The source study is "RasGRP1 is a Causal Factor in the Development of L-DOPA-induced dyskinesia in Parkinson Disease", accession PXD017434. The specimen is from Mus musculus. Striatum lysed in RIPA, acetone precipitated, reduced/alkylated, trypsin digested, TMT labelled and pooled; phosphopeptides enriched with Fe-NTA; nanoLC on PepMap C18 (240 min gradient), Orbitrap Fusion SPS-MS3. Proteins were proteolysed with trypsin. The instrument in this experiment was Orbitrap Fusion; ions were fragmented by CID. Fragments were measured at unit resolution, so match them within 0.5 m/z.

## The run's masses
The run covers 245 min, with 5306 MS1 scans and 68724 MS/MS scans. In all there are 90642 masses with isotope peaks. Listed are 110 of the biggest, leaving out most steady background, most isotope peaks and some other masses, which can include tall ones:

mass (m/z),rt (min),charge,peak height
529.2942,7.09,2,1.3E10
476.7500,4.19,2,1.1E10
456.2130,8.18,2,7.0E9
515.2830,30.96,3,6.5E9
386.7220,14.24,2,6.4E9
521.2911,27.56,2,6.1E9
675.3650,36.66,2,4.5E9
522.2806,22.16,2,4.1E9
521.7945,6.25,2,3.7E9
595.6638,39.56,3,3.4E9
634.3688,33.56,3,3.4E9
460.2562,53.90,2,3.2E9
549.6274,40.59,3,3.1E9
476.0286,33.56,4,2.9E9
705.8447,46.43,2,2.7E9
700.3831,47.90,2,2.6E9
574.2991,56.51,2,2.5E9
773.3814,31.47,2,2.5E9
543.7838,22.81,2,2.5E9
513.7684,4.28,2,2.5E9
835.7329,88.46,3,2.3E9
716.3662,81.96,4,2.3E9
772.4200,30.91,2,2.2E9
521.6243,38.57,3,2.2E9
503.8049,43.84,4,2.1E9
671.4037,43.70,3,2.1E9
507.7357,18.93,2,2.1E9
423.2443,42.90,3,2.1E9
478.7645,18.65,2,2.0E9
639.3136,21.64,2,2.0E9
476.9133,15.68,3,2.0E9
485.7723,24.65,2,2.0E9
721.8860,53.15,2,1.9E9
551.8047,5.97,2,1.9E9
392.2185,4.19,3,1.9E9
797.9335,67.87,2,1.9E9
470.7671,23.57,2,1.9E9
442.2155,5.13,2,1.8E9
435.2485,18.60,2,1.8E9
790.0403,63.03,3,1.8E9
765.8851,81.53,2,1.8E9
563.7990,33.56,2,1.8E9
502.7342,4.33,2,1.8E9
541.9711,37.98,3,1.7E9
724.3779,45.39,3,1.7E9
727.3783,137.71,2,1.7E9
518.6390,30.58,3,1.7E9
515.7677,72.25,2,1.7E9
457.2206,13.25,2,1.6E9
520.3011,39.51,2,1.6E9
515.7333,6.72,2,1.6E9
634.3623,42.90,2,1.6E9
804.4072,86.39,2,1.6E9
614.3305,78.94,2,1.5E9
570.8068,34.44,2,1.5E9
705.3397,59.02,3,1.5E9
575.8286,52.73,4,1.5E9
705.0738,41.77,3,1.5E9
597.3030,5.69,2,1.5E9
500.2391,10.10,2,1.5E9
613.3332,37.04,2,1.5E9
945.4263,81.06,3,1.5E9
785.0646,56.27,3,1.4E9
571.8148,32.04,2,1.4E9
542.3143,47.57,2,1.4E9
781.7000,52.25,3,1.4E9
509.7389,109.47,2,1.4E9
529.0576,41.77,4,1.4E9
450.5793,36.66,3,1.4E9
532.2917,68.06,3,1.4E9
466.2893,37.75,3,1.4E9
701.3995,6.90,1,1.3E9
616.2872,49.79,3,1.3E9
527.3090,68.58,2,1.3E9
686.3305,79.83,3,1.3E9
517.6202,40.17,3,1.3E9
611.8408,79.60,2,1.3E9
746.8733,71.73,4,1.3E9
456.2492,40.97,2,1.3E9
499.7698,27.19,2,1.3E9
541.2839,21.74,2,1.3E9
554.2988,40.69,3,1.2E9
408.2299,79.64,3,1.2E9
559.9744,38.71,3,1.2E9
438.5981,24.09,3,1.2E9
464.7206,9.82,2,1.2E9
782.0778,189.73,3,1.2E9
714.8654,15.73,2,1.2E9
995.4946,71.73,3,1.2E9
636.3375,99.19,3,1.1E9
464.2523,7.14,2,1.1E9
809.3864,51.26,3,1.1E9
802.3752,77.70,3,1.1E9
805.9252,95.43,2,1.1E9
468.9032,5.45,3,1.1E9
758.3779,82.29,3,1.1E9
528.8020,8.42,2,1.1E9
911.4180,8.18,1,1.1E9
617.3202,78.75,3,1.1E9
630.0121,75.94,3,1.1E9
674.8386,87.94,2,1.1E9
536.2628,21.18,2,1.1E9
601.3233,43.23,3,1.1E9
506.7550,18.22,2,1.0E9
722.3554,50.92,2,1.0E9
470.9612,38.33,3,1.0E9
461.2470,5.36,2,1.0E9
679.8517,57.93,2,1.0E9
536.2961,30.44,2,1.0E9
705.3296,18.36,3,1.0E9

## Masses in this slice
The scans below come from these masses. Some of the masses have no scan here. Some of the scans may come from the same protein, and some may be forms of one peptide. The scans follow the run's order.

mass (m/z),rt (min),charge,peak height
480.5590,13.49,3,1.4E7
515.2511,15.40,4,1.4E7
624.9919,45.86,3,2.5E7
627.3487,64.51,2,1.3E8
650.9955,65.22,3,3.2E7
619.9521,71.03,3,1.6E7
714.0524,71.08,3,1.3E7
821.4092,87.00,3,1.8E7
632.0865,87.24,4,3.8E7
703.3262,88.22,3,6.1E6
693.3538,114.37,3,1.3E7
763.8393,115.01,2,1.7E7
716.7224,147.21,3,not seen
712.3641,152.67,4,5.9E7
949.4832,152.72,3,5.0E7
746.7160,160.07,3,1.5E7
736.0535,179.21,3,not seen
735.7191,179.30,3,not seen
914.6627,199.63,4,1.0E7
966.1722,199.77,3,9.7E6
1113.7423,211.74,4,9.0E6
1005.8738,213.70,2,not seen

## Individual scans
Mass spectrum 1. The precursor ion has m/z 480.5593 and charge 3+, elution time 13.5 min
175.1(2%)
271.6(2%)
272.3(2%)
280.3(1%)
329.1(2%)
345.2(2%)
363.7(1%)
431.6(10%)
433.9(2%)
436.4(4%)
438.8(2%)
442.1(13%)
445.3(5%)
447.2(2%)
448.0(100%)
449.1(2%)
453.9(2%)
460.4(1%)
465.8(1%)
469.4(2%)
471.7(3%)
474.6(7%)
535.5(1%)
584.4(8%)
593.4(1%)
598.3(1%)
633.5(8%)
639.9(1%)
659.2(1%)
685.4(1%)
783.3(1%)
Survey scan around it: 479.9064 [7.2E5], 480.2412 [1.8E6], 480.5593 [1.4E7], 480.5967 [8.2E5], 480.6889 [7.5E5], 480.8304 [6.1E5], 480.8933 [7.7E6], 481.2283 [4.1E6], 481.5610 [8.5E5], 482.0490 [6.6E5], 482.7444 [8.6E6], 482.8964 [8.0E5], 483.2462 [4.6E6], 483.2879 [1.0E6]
Ions assigned: no ion series assigned
Peptide call: no reliable match

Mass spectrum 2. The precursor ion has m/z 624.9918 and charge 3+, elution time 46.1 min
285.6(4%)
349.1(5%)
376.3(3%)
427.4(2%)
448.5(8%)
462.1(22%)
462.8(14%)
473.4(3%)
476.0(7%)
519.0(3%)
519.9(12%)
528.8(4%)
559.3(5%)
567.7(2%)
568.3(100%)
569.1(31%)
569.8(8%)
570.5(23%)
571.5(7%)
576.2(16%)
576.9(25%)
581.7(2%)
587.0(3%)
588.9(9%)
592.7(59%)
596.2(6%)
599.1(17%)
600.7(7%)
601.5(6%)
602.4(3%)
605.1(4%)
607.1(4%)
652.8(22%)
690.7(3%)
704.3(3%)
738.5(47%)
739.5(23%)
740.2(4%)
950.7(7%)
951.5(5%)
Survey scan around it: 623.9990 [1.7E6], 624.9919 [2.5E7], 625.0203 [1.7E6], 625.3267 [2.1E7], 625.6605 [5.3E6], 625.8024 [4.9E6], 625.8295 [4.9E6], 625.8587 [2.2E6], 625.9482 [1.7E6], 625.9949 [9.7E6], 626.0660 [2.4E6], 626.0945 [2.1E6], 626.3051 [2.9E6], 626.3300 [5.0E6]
Ions assigned: 376.3 y1 | 427.4 y6²⁺ | 462.1 b7-H3PO4²⁺ or b6²⁺ | 473.4 y2 | 476.0 y7²⁺ | 567.7 b9-H3PO4²⁺ | 568.3 b8²⁺ | 570.5 y3 | 571.5 y3+i | 588.9 y9²⁺ | 592.7 precursor-H3PO4³⁺ | 652.8 b10²⁺ | 738.5 y5 | 739.5 y5+i | 950.7 y7
Peptide call: (tmt)-SGRS(ph)PEPDPAPPK(tmt) (prob. 85%); (tmt)-S(ph)GRSPEPDPAPPK(tmt) (prob. 10%)
The site of the modification is ambiguous.

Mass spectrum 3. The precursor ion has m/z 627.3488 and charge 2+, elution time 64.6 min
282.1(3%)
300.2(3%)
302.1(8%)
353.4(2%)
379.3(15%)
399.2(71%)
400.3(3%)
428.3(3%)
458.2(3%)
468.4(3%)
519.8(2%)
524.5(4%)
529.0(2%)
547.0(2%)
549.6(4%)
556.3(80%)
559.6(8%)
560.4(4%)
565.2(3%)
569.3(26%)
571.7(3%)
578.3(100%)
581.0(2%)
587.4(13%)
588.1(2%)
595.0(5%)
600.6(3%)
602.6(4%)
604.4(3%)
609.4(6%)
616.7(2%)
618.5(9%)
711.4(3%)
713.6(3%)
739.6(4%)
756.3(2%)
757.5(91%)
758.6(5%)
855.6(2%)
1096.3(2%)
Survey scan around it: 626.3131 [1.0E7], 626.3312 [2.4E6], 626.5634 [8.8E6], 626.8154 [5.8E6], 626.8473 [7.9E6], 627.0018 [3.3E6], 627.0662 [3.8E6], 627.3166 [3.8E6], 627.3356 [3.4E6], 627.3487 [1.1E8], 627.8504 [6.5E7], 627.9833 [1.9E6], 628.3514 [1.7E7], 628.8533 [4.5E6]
Ions assigned: 302.1 y3 | 399.2 y4 | 400.3 y4+i | 519.8 b6-H3PO4²⁺ | 569.3 y6-H3PO4 | 578.3 precursor-H3PO4²⁺ | 587.4 b1 | 618.5 precursor-H2O²⁺ | 757.5 b3-H3PO4 | 758.6 b3-H3PO4+i | 855.6 b3
Peptide call: (tmt)-K(tmt)TS(ph)PPSV (prob. 90%); (tmt)-K(tmt)T(ph)SPPSV (prob. 5%)
The site of the modification is ambiguous.

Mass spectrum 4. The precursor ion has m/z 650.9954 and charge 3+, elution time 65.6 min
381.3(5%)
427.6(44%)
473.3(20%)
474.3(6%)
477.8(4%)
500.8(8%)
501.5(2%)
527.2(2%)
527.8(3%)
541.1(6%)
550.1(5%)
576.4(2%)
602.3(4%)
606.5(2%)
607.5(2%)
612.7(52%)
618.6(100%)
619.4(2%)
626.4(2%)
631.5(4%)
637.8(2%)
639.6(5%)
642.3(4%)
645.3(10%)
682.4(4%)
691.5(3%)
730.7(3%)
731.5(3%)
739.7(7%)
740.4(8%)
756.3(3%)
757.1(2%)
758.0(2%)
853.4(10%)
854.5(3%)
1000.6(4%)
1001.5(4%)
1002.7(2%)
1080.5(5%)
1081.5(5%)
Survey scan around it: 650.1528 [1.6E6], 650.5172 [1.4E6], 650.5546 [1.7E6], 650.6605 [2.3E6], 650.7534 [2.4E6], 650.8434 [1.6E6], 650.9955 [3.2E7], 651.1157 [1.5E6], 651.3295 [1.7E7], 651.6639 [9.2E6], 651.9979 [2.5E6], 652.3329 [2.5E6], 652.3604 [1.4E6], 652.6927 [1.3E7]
Ions assigned: 427.6 y6²⁺ | 473.3 y2 | 474.3 y2+i | 477.8 y7²⁺ | 500.8 b7-H3PO4²⁺ | 618.6 precursor-H3PO4³⁺ | 642.3 y4-NH3 | 645.3 precursor-H2O³⁺ | 682.4 b10²⁺ | 756.3 y5 | 853.4 y6 | 854.5 y6+i
Peptide call: (tmt)-SQSFT(ph)HTPPADPK(tmt) (prob. 35%); (tmt)-SQS(ph)FTHTPPADPK(tmt) (prob. 30%); (tmt)-S(ph)QSFTHTPPADPK(tmt) (prob. 20%)
The site of the modification is ambiguous.

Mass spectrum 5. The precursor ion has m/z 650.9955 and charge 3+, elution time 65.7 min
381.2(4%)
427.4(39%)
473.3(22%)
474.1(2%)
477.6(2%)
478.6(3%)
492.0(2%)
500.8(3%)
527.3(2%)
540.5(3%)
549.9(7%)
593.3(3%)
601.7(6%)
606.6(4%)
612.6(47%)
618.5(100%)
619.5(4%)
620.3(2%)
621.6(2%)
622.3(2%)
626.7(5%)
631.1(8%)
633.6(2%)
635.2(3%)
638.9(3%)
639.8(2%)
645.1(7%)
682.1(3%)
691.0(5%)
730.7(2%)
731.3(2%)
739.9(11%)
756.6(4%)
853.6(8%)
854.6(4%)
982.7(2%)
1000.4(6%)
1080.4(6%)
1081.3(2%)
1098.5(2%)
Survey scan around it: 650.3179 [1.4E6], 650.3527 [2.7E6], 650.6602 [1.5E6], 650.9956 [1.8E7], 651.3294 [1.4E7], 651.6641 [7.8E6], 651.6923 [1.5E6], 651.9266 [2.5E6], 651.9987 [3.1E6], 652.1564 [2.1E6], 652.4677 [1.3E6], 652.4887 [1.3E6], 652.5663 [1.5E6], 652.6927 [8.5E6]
Ions assigned: 427.4 y6²⁺ | 473.3 y2 | 474.1 y2+i | 500.8 b7-H3PO4²⁺ | 618.5 precursor-H3PO4³⁺ | 691.0 b11-H3PO4²⁺ | 739.9 b11²⁺ | 756.6 y5 | 853.6 y6 | 854.6 y6+i | 1098.5 b7
Peptide call: (tmt)-SQSFT(ph)HTPPADPK(tmt) (prob. 40%); (tmt)-SQS(ph)FTHTPPADPK(tmt) (prob. 30%); (tmt)-S(ph)QSFTHTPPADPK(tmt) (prob. 15%)
The site of the modification is ambiguous.

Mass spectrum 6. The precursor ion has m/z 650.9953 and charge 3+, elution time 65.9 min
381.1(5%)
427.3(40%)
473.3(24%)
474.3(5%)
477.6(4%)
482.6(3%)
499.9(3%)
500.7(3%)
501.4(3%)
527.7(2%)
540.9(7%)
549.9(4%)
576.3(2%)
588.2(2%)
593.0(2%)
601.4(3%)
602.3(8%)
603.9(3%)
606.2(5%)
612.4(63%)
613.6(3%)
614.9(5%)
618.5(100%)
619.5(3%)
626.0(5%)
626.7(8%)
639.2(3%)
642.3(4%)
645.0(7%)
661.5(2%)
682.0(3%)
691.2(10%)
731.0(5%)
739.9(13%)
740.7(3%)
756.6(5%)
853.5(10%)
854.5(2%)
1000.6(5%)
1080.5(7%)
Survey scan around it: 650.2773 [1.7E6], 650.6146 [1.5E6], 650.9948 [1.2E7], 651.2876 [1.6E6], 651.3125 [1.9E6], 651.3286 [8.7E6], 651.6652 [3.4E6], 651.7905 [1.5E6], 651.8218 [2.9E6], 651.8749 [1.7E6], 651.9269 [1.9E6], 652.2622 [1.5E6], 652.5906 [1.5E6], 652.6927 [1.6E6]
Ions assigned: 427.3 y6²⁺ | 473.3 y2 | 474.3 y2+i | 500.7 b7-H3PO4²⁺ | 612.4 b3 | 618.5 precursor-H3PO4³⁺ | 691.2 b11-H3PO4²⁺ | 739.9 b11²⁺ | 756.6 y5 | 853.5 y6 | 854.5 y6+i | 1000.6 b7-H3PO4
Peptide call: (tmt)-SQS(ph)FTHTPPADPK(tmt) (prob. 35%); (tmt)-SQSFT(ph)HTPPADPK(tmt) (prob. 35%); (tmt)-S(ph)QSFTHTPPADPK(tmt) (prob. 20%); (tmt)-SQSFTHT(ph)PPADPK(tmt) (prob. 5%)
The site of the modification is ambiguous.

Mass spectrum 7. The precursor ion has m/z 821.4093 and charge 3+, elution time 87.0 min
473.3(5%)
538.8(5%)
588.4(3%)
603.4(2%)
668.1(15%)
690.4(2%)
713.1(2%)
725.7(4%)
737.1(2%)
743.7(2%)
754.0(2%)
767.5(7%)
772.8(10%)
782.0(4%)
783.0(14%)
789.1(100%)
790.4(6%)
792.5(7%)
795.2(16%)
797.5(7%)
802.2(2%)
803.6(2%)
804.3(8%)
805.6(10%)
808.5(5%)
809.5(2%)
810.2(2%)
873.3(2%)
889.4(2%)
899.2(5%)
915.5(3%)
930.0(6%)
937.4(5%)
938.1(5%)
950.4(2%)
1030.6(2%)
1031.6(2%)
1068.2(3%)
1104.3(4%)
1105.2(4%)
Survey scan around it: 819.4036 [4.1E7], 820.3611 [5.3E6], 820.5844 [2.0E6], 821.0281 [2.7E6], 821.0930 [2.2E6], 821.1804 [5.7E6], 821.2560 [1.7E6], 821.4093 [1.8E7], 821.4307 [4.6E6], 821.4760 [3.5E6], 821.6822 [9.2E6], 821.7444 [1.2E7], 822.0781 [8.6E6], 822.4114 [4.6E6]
Ions assigned: 473.3 b3 | 588.4 b4 | 668.1 y7²⁺ | 789.1 precursor-H3PO4³⁺ | 915.5 b7-H3PO4 | 938.1 y11²⁺
Peptide call: (tmt)-GVSDEDT(ph)DEEK(tmt)ETLK(tmt) (prob. 95%)

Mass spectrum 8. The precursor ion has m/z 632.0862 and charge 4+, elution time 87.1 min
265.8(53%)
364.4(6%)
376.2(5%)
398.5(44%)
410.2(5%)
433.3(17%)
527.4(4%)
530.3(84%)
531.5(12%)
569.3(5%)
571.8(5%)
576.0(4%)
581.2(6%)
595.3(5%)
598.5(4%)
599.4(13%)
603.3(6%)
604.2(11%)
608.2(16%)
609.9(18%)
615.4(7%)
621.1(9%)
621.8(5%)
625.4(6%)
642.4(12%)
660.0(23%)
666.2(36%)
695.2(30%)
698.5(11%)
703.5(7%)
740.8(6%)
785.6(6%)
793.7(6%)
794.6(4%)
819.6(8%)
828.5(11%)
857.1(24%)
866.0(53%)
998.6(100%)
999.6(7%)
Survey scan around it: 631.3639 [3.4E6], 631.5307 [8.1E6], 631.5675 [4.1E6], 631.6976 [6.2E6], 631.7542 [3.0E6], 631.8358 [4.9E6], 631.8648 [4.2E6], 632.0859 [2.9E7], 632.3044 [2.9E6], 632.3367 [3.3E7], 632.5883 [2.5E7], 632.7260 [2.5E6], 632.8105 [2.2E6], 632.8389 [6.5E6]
Ions assigned: 265.8 y3²⁺ | 376.2 y1 | 398.5 y6²⁺ | 433.3 y2 | 530.3 y3 | 531.5 y3+i | 569.3 y10²⁺ | 695.2 b7²⁺ | 698.5 y5 | 703.5 b4-H3PO4 | 828.5 b10-H2O²⁺ | 857.1 b11-H2O²⁺ | 866.0 b11²⁺ | 998.6 b14²⁺
Peptide call: (tmt)-QES(ph)FTK(tmt)EPTSGPPAPGK(tmt) (prob. 65%); (tmt)-QESFT(ph)K(tmt)EPTSGPPAPGK(tmt) (prob. 25%)
The site of the modification is ambiguous.

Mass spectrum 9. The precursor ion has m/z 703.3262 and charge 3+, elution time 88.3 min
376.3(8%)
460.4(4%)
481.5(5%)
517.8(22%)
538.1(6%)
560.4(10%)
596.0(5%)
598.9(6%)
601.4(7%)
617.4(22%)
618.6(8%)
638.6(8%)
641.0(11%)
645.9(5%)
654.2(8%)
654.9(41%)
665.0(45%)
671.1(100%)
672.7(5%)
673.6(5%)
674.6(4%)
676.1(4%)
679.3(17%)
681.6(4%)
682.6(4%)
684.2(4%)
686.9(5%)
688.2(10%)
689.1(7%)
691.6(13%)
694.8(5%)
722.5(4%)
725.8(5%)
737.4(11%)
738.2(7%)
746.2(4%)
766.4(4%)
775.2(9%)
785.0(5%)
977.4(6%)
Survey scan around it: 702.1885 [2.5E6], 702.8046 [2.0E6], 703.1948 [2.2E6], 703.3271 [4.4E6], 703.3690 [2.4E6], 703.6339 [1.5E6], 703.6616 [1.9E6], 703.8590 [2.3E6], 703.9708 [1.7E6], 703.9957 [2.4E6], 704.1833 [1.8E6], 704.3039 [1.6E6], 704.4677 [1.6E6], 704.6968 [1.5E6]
Ions assigned: 376.3 y1 | 460.4 b2 | 560.4 y3 | 617.4 y4 | 618.6 y4+i | 671.1 precursor-H3PO4³⁺ | 722.5 b4 | 725.8 b11-H3PO4²⁺ | 737.4 b10-H2O²⁺ | 775.2 b11²⁺
Peptide call: (tmt)-TEYVC(cam)DS(ph)PTEGPSK(tmt) (prob. 65%)

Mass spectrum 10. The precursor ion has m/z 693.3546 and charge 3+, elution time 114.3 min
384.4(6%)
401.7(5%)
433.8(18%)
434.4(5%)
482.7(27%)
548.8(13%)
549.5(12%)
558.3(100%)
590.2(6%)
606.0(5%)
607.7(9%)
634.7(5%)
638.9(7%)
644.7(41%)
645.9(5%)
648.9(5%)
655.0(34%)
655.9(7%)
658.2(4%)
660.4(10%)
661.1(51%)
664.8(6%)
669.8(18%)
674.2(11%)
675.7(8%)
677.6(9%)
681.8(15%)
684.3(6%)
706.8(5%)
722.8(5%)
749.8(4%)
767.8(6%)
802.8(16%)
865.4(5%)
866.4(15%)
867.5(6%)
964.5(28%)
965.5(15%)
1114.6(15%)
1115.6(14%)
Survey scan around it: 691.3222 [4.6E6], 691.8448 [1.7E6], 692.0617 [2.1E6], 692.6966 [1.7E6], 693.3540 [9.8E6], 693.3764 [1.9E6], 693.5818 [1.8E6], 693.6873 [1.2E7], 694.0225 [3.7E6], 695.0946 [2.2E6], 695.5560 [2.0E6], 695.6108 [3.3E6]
Ions assigned: 401.7 y8²⁺ | 558.3 y11²⁺ | 590.2 b10-H3PO4²⁺ | 607.7 y12²⁺ | 661.1 precursor-H3PO4³⁺ | 674.2 b12-H3PO4²⁺ | 865.4 b6 | 866.4 b7-H3PO4 | 867.5 b7-H3PO4+i | 964.5 b7 | 965.5 b7+i | 1114.6 y11 | 1115.6 y11+i
Peptide call: (tmt)-S(ph)PSLGNVPNTPASTISAR (prob. 65%); (tmt)-SPS(ph)LGNVPNTPASTISAR (prob. 25%)
The site of the modification is ambiguous.

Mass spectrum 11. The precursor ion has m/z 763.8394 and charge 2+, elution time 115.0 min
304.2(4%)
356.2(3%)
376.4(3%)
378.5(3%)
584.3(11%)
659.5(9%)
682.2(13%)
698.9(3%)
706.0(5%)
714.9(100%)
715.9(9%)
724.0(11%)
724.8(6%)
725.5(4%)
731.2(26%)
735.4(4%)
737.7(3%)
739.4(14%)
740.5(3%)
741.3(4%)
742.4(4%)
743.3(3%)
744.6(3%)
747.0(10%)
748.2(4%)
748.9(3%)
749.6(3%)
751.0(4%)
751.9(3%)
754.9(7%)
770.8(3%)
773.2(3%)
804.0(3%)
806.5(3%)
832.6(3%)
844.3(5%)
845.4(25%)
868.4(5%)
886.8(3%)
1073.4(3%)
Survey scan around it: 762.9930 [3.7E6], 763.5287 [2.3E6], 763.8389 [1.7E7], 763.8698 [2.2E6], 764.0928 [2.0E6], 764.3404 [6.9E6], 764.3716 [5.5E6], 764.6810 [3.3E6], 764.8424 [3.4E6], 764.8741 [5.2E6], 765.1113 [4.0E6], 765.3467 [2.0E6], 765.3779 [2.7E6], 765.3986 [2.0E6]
Ions assigned: 304.2 y2 | 356.2 b2-H3PO4 | 584.3 b4-H3PO4 | 659.5 y5 | 682.2 b4 | 714.9 precursor-H3PO4²⁺ | 754.9 precursor-H2O²⁺ | 845.4 y6 | 868.4 b5
Peptide call: (tmt)-GS(ph)LDWPEEER (prob. 90%)

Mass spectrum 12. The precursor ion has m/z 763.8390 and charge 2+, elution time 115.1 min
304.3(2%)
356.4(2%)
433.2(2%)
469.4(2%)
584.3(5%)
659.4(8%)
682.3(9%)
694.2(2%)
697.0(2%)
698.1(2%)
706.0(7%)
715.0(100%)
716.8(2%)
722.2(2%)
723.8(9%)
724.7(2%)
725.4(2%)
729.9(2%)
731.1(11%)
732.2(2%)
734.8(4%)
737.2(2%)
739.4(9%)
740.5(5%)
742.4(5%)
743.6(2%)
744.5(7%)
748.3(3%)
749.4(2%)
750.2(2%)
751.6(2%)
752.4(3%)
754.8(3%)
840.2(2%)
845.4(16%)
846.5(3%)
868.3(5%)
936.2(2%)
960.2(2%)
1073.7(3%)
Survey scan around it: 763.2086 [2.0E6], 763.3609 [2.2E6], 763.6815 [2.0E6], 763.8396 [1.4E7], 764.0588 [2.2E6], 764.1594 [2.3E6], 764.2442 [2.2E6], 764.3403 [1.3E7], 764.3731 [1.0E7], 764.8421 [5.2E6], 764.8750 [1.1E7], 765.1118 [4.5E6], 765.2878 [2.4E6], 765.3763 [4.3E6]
The same precursor as scan 11 and at about the same time. Recurring here: that scan's b4, b5, y2, y5 and y6.
Ions assigned: 304.3 y2 | 433.2 y3 | 469.4 b3-H3PO4 | 584.3 b4-H3PO4 | 659.4 y5 | 682.3 b4 | 715.0 precursor-H3PO4²⁺ | 754.8 precursor-H2O²⁺ | 845.4 y6 | 846.5 y6+i | 868.3 b5 | 1073.7 y8
Peptide call: (tmt)-GS(ph)LDWPEEER (prob. 99%)

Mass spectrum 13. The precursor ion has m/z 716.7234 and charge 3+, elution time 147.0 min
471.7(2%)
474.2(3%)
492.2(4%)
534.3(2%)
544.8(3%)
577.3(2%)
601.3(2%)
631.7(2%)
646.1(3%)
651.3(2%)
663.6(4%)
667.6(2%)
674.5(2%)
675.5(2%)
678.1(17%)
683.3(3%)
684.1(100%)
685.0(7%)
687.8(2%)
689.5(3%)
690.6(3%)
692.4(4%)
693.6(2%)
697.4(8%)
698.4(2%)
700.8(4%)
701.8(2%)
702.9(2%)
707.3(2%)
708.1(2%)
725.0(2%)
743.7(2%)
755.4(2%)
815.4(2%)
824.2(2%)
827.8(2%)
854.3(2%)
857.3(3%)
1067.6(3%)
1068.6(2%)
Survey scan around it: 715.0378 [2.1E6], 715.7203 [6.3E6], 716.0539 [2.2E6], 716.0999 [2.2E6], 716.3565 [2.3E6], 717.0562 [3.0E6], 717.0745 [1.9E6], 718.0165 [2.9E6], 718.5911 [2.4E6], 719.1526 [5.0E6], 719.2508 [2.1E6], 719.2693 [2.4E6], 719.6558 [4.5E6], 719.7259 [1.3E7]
Ions assigned: 577.3 b3 | 684.1 precursor-H3PO4³⁺ | 857.3 y8 | 1067.6 y10 | 1068.6 y10+i
Peptide call: (tmt)-LPHISS(ph)HPLLQDLAAAR (prob. 25%); (tmt)-LPHIS(ph)SHPLLQDLAAAR (prob. 20%)
The site of the modification is ambiguous.

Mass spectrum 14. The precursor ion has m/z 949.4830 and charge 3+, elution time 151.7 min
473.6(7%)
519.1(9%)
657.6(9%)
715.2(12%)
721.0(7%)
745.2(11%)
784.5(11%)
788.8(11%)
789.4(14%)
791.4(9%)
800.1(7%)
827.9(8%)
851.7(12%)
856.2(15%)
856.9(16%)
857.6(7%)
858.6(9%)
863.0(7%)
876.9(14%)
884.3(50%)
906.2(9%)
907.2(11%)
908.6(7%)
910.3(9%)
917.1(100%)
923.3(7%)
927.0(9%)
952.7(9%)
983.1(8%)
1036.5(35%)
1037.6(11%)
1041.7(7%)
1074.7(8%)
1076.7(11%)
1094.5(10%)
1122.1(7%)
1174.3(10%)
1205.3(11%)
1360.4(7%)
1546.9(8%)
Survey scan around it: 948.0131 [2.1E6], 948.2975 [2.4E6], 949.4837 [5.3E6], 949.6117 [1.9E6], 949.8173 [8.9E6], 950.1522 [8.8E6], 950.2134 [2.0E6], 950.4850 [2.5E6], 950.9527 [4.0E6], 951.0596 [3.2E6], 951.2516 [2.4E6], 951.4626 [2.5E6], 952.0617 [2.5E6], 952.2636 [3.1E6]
Ions assigned: 519.1 y8²⁺ or y9-H3PO4²⁺ | 657.6 b5 | 715.2 y5 | 784.5 y6-H3PO4 | 789.4 y13²⁺ | 800.1 b13²⁺ | 856.9 b14²⁺ | 906.2 b15²⁺ | 908.6 y15-H2O²⁺ | 917.1 precursor-H3PO4³⁺ | 1036.5 y8 | 1094.5 b20-H3PO4²⁺ | 1122.1 y19-H2O²⁺
Peptide call: (tmt)-APGMAPQMEQQSLLVPGS(ph)PGGQK(tmt) (prob. 90%)

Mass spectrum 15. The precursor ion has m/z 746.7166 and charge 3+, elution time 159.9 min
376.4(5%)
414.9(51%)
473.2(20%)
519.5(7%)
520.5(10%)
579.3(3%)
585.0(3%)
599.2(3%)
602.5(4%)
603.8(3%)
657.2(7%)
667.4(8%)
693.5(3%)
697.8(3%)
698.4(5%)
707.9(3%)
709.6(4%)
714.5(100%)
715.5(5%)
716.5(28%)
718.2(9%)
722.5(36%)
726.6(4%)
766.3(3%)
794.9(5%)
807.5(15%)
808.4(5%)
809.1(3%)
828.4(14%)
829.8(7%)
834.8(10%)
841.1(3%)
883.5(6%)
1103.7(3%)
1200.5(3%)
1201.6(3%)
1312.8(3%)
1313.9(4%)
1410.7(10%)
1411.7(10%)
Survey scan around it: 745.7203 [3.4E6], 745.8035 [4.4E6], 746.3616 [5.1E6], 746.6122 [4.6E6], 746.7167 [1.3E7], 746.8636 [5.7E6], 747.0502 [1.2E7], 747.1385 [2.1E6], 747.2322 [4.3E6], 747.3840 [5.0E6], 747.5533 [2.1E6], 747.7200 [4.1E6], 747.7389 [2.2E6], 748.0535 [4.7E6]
Ions assigned: 376.4 y1 | 414.9 y5²⁺ | 473.2 y2 | 602.5 y3 | 667.4 y10-H3PO4²⁺ | 714.5 precursor-H3PO4³⁺ | 716.5 y10²⁺ | 807.5 b5 | 808.4 b5+i | 828.4 y5 | 834.8 b13-H3PO4²⁺ | 1200.5 b8 | 1312.8 b10-H3PO4 | 1410.7 b10 | 1411.7 b10+i
Peptide call: (tmt)-SLFTEPS(ph)EPLPEEPK(tmt) (prob. 98%)

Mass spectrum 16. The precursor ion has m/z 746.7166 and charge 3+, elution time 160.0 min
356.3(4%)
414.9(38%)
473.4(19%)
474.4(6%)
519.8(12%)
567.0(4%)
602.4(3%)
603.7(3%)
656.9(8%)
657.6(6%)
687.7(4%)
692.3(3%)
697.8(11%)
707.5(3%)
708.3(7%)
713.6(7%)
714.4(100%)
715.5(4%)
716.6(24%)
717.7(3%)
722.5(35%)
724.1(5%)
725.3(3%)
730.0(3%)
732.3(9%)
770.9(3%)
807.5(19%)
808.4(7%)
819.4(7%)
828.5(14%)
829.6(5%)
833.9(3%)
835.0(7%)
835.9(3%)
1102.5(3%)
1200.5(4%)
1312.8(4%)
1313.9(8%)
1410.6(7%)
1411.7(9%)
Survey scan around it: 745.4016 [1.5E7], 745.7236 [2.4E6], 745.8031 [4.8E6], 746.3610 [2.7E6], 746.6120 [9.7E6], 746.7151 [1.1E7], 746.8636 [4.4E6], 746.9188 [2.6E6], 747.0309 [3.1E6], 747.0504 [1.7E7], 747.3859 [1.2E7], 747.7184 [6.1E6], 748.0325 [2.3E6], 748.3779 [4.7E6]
The same precursor as scan 15 and at about the same time. The peaks in common include scan 15's b5, b8, b10, y2, y3, y5, y5²⁺ and y10²⁺.
Ions assigned: 414.9 y5²⁺ | 473.4 y2 | 474.4 y2+i | 519.8 y7²⁺ | 602.4 y3 | 656.9 b10-H3PO4²⁺ | 707.5 y10-H2O²⁺ | 714.4 precursor-H3PO4³⁺ | 716.6 y10²⁺ | 732.3 y11-H3PO4²⁺ | 807.5 b5 | 808.4 b5+i | 828.5 y5 | 829.6 y5+i | 1102.5 b8-H3PO4 | 1200.5 b8 | 1312.8 b10-H3PO4 | 1410.6 b10
Peptide call: (tmt)-SLFTEPS(ph)EPLPEEPK(tmt) (prob. 90%)

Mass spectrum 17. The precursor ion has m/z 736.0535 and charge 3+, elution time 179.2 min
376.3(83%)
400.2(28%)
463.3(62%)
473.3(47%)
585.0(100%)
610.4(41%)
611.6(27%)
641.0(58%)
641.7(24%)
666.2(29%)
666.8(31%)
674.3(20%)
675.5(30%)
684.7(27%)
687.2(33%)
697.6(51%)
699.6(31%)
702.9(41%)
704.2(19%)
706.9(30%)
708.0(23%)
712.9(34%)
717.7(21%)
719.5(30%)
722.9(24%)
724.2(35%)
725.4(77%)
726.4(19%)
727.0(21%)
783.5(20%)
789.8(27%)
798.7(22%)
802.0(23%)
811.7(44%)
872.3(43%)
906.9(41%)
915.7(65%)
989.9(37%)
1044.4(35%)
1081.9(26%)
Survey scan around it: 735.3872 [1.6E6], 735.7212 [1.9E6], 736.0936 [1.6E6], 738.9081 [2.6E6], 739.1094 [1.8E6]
Ions assigned: 376.3 y1 | 400.2 b2 | 463.3 y2 | 610.4 y3 or b4 | 641.0 b10²⁺ | 675.5 b11-H2O²⁺ | 684.7 b11²⁺ | 725.4 y4 | 726.4 y4+i | 798.7 y12²⁺ or b13²⁺ | 872.3 b14²⁺ | 915.7 b15²⁺
Peptide call: (tmt)-VAPLSSS(ph)LDTSLDFSK(tmt) picked at isotope +1 (prob. 35%); (tmt)-VAPLSS(ph)SLDTSLDFSK(tmt) picked at isotope +1 (prob. 25%); (tmt)-VAPLS(ph)SSLDTSLDFSK(tmt) picked at isotope +1 (prob. 15%); (tmt)-VAPLSSSLDT(ph)SLDFSK(tmt) picked at isotope +1 (prob. 10%)
The site of the modification is ambiguous.

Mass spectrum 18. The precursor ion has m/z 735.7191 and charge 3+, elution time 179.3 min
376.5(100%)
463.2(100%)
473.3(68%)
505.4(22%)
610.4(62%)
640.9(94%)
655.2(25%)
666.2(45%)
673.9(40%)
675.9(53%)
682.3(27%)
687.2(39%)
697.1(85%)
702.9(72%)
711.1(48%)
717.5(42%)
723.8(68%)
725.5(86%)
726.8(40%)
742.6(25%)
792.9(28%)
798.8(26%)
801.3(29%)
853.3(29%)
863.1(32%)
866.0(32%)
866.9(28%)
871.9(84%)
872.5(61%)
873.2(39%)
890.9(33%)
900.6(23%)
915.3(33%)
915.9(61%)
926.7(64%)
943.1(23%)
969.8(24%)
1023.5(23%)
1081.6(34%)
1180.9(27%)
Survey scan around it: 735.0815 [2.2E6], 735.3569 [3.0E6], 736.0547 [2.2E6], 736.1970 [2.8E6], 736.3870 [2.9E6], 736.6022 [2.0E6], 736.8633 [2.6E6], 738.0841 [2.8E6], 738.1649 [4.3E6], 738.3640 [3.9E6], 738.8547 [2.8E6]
Ions assigned: 463.2 y2 | 610.4 y3 or b4 | 640.9 b10²⁺ | 702.9 precursor-H3PO4³⁺ | 711.1 y10²⁺ | 725.5 y4 | 798.8 y12²⁺ or b13²⁺ | 853.3 b7-H3PO4 | 863.1 b14-H2O²⁺ | 871.9 b14²⁺ | 915.9 b15²⁺
Peptide call: (tmt)-VAPLSSS(ph)LDTSLDFSK(tmt) (prob. 35%); (tmt)-VAPLS(ph)SSLDTSLDFSK(tmt) (prob. 30%); (tmt)-VAPLSS(ph)SLDTSLDFSK(tmt) (prob. 30%)
The site of the modification is ambiguous.

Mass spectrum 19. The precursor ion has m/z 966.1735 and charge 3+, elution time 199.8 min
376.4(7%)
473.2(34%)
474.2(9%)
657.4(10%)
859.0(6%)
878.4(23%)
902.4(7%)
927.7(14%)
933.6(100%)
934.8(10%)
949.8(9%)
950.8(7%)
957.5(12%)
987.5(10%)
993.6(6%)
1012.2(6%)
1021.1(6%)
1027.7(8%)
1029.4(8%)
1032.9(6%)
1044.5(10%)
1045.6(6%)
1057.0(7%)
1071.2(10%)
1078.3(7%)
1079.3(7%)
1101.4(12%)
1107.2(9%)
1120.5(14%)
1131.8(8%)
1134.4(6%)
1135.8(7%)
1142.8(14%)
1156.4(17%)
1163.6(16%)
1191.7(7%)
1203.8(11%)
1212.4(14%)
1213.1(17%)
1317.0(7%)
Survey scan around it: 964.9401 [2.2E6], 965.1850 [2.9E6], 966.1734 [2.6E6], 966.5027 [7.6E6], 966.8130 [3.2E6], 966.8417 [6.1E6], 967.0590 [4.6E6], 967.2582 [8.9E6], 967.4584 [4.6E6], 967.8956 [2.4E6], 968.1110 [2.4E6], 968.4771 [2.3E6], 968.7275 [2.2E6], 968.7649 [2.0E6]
Ions assigned: 376.4 y1 | 473.2 y2 | 474.2 y2+i | 657.4 y4 | 878.4 y13²⁺ | 933.6 precursor-H3PO4³⁺ | 957.5 b16-H3PO4²⁺ | 1029.4 b8 | 1044.5 b9-H3PO4 | 1045.6 b9-H3PO4+i | 1107.2 b19-H3PO4²⁺ | 1120.5 b18²⁺ | 1156.4 b19²⁺ | 1163.6 b20-H3PO4²⁺ or y19-H2O²⁺ | 1203.8 b20-H2O²⁺ | 1213.1 b20²⁺
Peptide call: (tmt)-GVS(ph)FGSGQLPPYDHLFEVALPK(tmt) (prob. 65%); (tmt)-GVSFGS(ph)GQLPPYDHLFEVALPK(tmt) (prob. 25%)
The site of the modification is ambiguous.

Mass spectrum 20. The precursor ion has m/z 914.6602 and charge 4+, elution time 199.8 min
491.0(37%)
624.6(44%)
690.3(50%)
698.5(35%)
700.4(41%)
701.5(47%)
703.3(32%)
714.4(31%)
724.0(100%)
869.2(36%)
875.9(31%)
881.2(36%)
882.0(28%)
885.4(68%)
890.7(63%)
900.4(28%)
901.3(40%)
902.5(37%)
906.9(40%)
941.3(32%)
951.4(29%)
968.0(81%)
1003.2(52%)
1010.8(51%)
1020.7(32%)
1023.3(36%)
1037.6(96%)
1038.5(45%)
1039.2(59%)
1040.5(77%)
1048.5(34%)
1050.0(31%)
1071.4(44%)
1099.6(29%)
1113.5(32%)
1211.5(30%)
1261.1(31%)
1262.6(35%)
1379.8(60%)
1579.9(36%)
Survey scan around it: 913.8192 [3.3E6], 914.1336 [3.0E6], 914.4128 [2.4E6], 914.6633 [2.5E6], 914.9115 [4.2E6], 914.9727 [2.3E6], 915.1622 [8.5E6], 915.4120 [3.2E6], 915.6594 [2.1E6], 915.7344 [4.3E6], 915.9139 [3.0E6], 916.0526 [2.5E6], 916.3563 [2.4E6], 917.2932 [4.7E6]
Ions assigned: 1037.6 b8 | 1038.5 b8+i | 1039.2 b21²⁺ | 1113.5 y10 | 1379.8 b12 | 1579.9 y16
Peptide call: (tmt)-LYQSAGGMPGGMPGGFPGGGAPPSGGASSGPT(ph)IEEVD (prob. 25%); (tmt)-LYQSAGGMPGGMPGGFPGGGAPPSGGASS(ph)GPTIEEVD (prob. 20%); (tmt)-LYQSAGGMPGGMPGGFPGGGAPPSGGAS(ph)SGPTIEEVD (prob. 10%)
The site of the modification is ambiguous.

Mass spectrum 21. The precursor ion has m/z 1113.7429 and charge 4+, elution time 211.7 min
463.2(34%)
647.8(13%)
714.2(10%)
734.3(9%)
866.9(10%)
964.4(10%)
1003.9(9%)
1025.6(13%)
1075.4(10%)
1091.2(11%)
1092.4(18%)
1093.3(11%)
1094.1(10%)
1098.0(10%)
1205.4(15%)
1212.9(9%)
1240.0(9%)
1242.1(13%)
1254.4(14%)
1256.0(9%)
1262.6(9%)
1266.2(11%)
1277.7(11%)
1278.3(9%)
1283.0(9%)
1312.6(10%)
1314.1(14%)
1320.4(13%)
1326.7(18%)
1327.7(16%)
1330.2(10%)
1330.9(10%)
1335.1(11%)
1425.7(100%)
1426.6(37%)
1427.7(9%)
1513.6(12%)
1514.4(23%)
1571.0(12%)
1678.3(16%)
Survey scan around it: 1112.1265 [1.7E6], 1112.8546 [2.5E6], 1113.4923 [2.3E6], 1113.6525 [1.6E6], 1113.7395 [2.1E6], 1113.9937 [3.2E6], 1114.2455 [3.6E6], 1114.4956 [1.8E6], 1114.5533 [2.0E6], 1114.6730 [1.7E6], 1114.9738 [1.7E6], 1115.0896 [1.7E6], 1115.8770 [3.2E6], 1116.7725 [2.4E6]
Ions assigned: 463.2 y2 | 734.3 y5 | 1025.6 y8 | 1242.1 b20-H2O²⁺ | 1312.6 b10 | 1425.7 b11 | 1426.6 b11+i | 1513.6 y25²⁺
Peptide call: (tmt)-LPQS(ph)GSQSSMIPS(ph)PPEDDEEEDNDEPLLSGFGDVSK(tmt) picked at isotope +1 (prob. 15%); (tmt)-LPQSGS(ph)QSSMIPS(ph)PPEDDEEEDNDEPLLSGFGDVSK(tmt) picked at isotope +1 (prob. 15%); (tmt)-LPQSGSQS(ph)SMIPS(ph)PPEDDEEEDNDEPLLSGFGDVSK(tmt) picked at isotope +1 (prob. 15%); (tmt)-LPQSGSQSS(ph)MIPS(ph)PPEDDEEEDNDEPLLSGFGDVSK(tmt) picked at isotope +1 (prob. 10%)
The site of the modification is ambiguous.

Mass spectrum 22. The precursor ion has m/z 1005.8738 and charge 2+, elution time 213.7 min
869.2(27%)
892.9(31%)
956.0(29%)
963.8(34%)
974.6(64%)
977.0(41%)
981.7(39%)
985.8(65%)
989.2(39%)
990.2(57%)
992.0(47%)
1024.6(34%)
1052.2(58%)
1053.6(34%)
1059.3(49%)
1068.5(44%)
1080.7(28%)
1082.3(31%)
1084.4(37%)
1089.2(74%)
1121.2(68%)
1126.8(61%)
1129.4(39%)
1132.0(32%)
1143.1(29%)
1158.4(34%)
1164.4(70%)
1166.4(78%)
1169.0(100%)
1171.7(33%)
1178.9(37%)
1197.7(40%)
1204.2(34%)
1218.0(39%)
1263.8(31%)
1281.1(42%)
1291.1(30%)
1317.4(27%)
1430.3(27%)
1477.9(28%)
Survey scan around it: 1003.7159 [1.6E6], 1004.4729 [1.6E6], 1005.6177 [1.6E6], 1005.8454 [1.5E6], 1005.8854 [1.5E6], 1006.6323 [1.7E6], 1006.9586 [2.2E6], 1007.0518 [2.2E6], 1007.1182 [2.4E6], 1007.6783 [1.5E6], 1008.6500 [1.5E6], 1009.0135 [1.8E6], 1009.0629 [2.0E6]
Ions assigned: no ion series assigned
Peptide call: no peptide assigned

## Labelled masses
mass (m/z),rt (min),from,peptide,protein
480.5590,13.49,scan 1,not assigned,-
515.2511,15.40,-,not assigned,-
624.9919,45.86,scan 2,(tmt)-SGRS(ph)PEPDPAPPK(tmt) (site uncertain),Cep170b
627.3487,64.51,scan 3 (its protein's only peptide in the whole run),(tmt)-K(tmt)TS(ph)PPSV (site uncertain),Npepps (rests on one peptide)
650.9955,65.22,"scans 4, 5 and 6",(tmt)-SQSFT(ph)HTPPADPK(tmt) (site uncertain),Cep170b
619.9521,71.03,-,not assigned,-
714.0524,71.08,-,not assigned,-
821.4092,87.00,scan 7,(tmt)-GVSDEDT(ph)DEEK(tmt)ETLK(tmt),Rabgap1
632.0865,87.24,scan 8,(tmt)-QES(ph)FTK(tmt)EPTSGPPAPGK(tmt) (site uncertain),Cep170b
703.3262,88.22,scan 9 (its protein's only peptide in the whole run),(tmt)-TEYVC(cam)DS(ph)PTEGPSK(tmt) (uncertain),"Vezt, if the peptide is right (rests on one peptide)"
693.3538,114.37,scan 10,(tmt)-S(ph)PSLGNVPNTPASTISAR (site uncertain),Cep170b
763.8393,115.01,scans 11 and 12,(tmt)-GS(ph)LDWPEEER,Cep170b
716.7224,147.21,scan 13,(tmt)-LPHISS(ph)HPLLQDLAAAR (only a guess),"Cep170b, if the peptide is right"
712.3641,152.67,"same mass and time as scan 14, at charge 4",(tmt)-APGMAPQMEQQSLLVPGS(ph)PGGQK(tmt),Cep170b
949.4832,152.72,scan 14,(tmt)-APGMAPQMEQQSLLVPGS(ph)PGGQK(tmt),Cep170b
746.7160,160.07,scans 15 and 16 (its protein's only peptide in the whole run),(tmt)-SLFTEPS(ph)EPLPEEPK(tmt),Slc30a3 (rests on one peptide)
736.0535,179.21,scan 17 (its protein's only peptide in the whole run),(tmt)-VAPLSSS(ph)LDTSLDFSK(tmt) picked at isotope +1 (site uncertain),Uvrag (rests on one peptide)
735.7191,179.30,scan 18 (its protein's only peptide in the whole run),(tmt)-VAPLSSS(ph)LDTSLDFSK(tmt) (site uncertain),Uvrag (rests on one peptide)
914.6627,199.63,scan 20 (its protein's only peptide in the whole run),(tmt)-LYQSAGGMPGGMPGGFPGGGAPPSGGASSGPT(ph)IEEVD (only a guess),"Hspa8, if the peptide is right (rests on one peptide)"
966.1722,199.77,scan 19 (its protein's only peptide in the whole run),(tmt)-GVS(ph)FGSGQLPPYDHLFEVALPK(tmt) (site uncertain),Tsc1 (rests on one peptide)
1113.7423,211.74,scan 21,(tmt)-LPQS(ph)GSQSSMIPS(ph)PPEDDEEEDNDEPLLSGFGDVSK(tmt) picked at isotope +1 (only a guess),"Rabgap1, if the peptide is right"
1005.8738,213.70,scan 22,not assigned,-

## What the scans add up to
- Scans 2, 4, 5, 6, 8, 10, 11, 12 and 14: 6 peptides of Centrosomal protein of 170 kDa protein B (Cep170b, Q80U49). These scans cover residues 419-431, 636-658, 840-852, 860-876, 1031-1040 and 1347-1364 of its 1574 residues. Scan 13 may belong here too.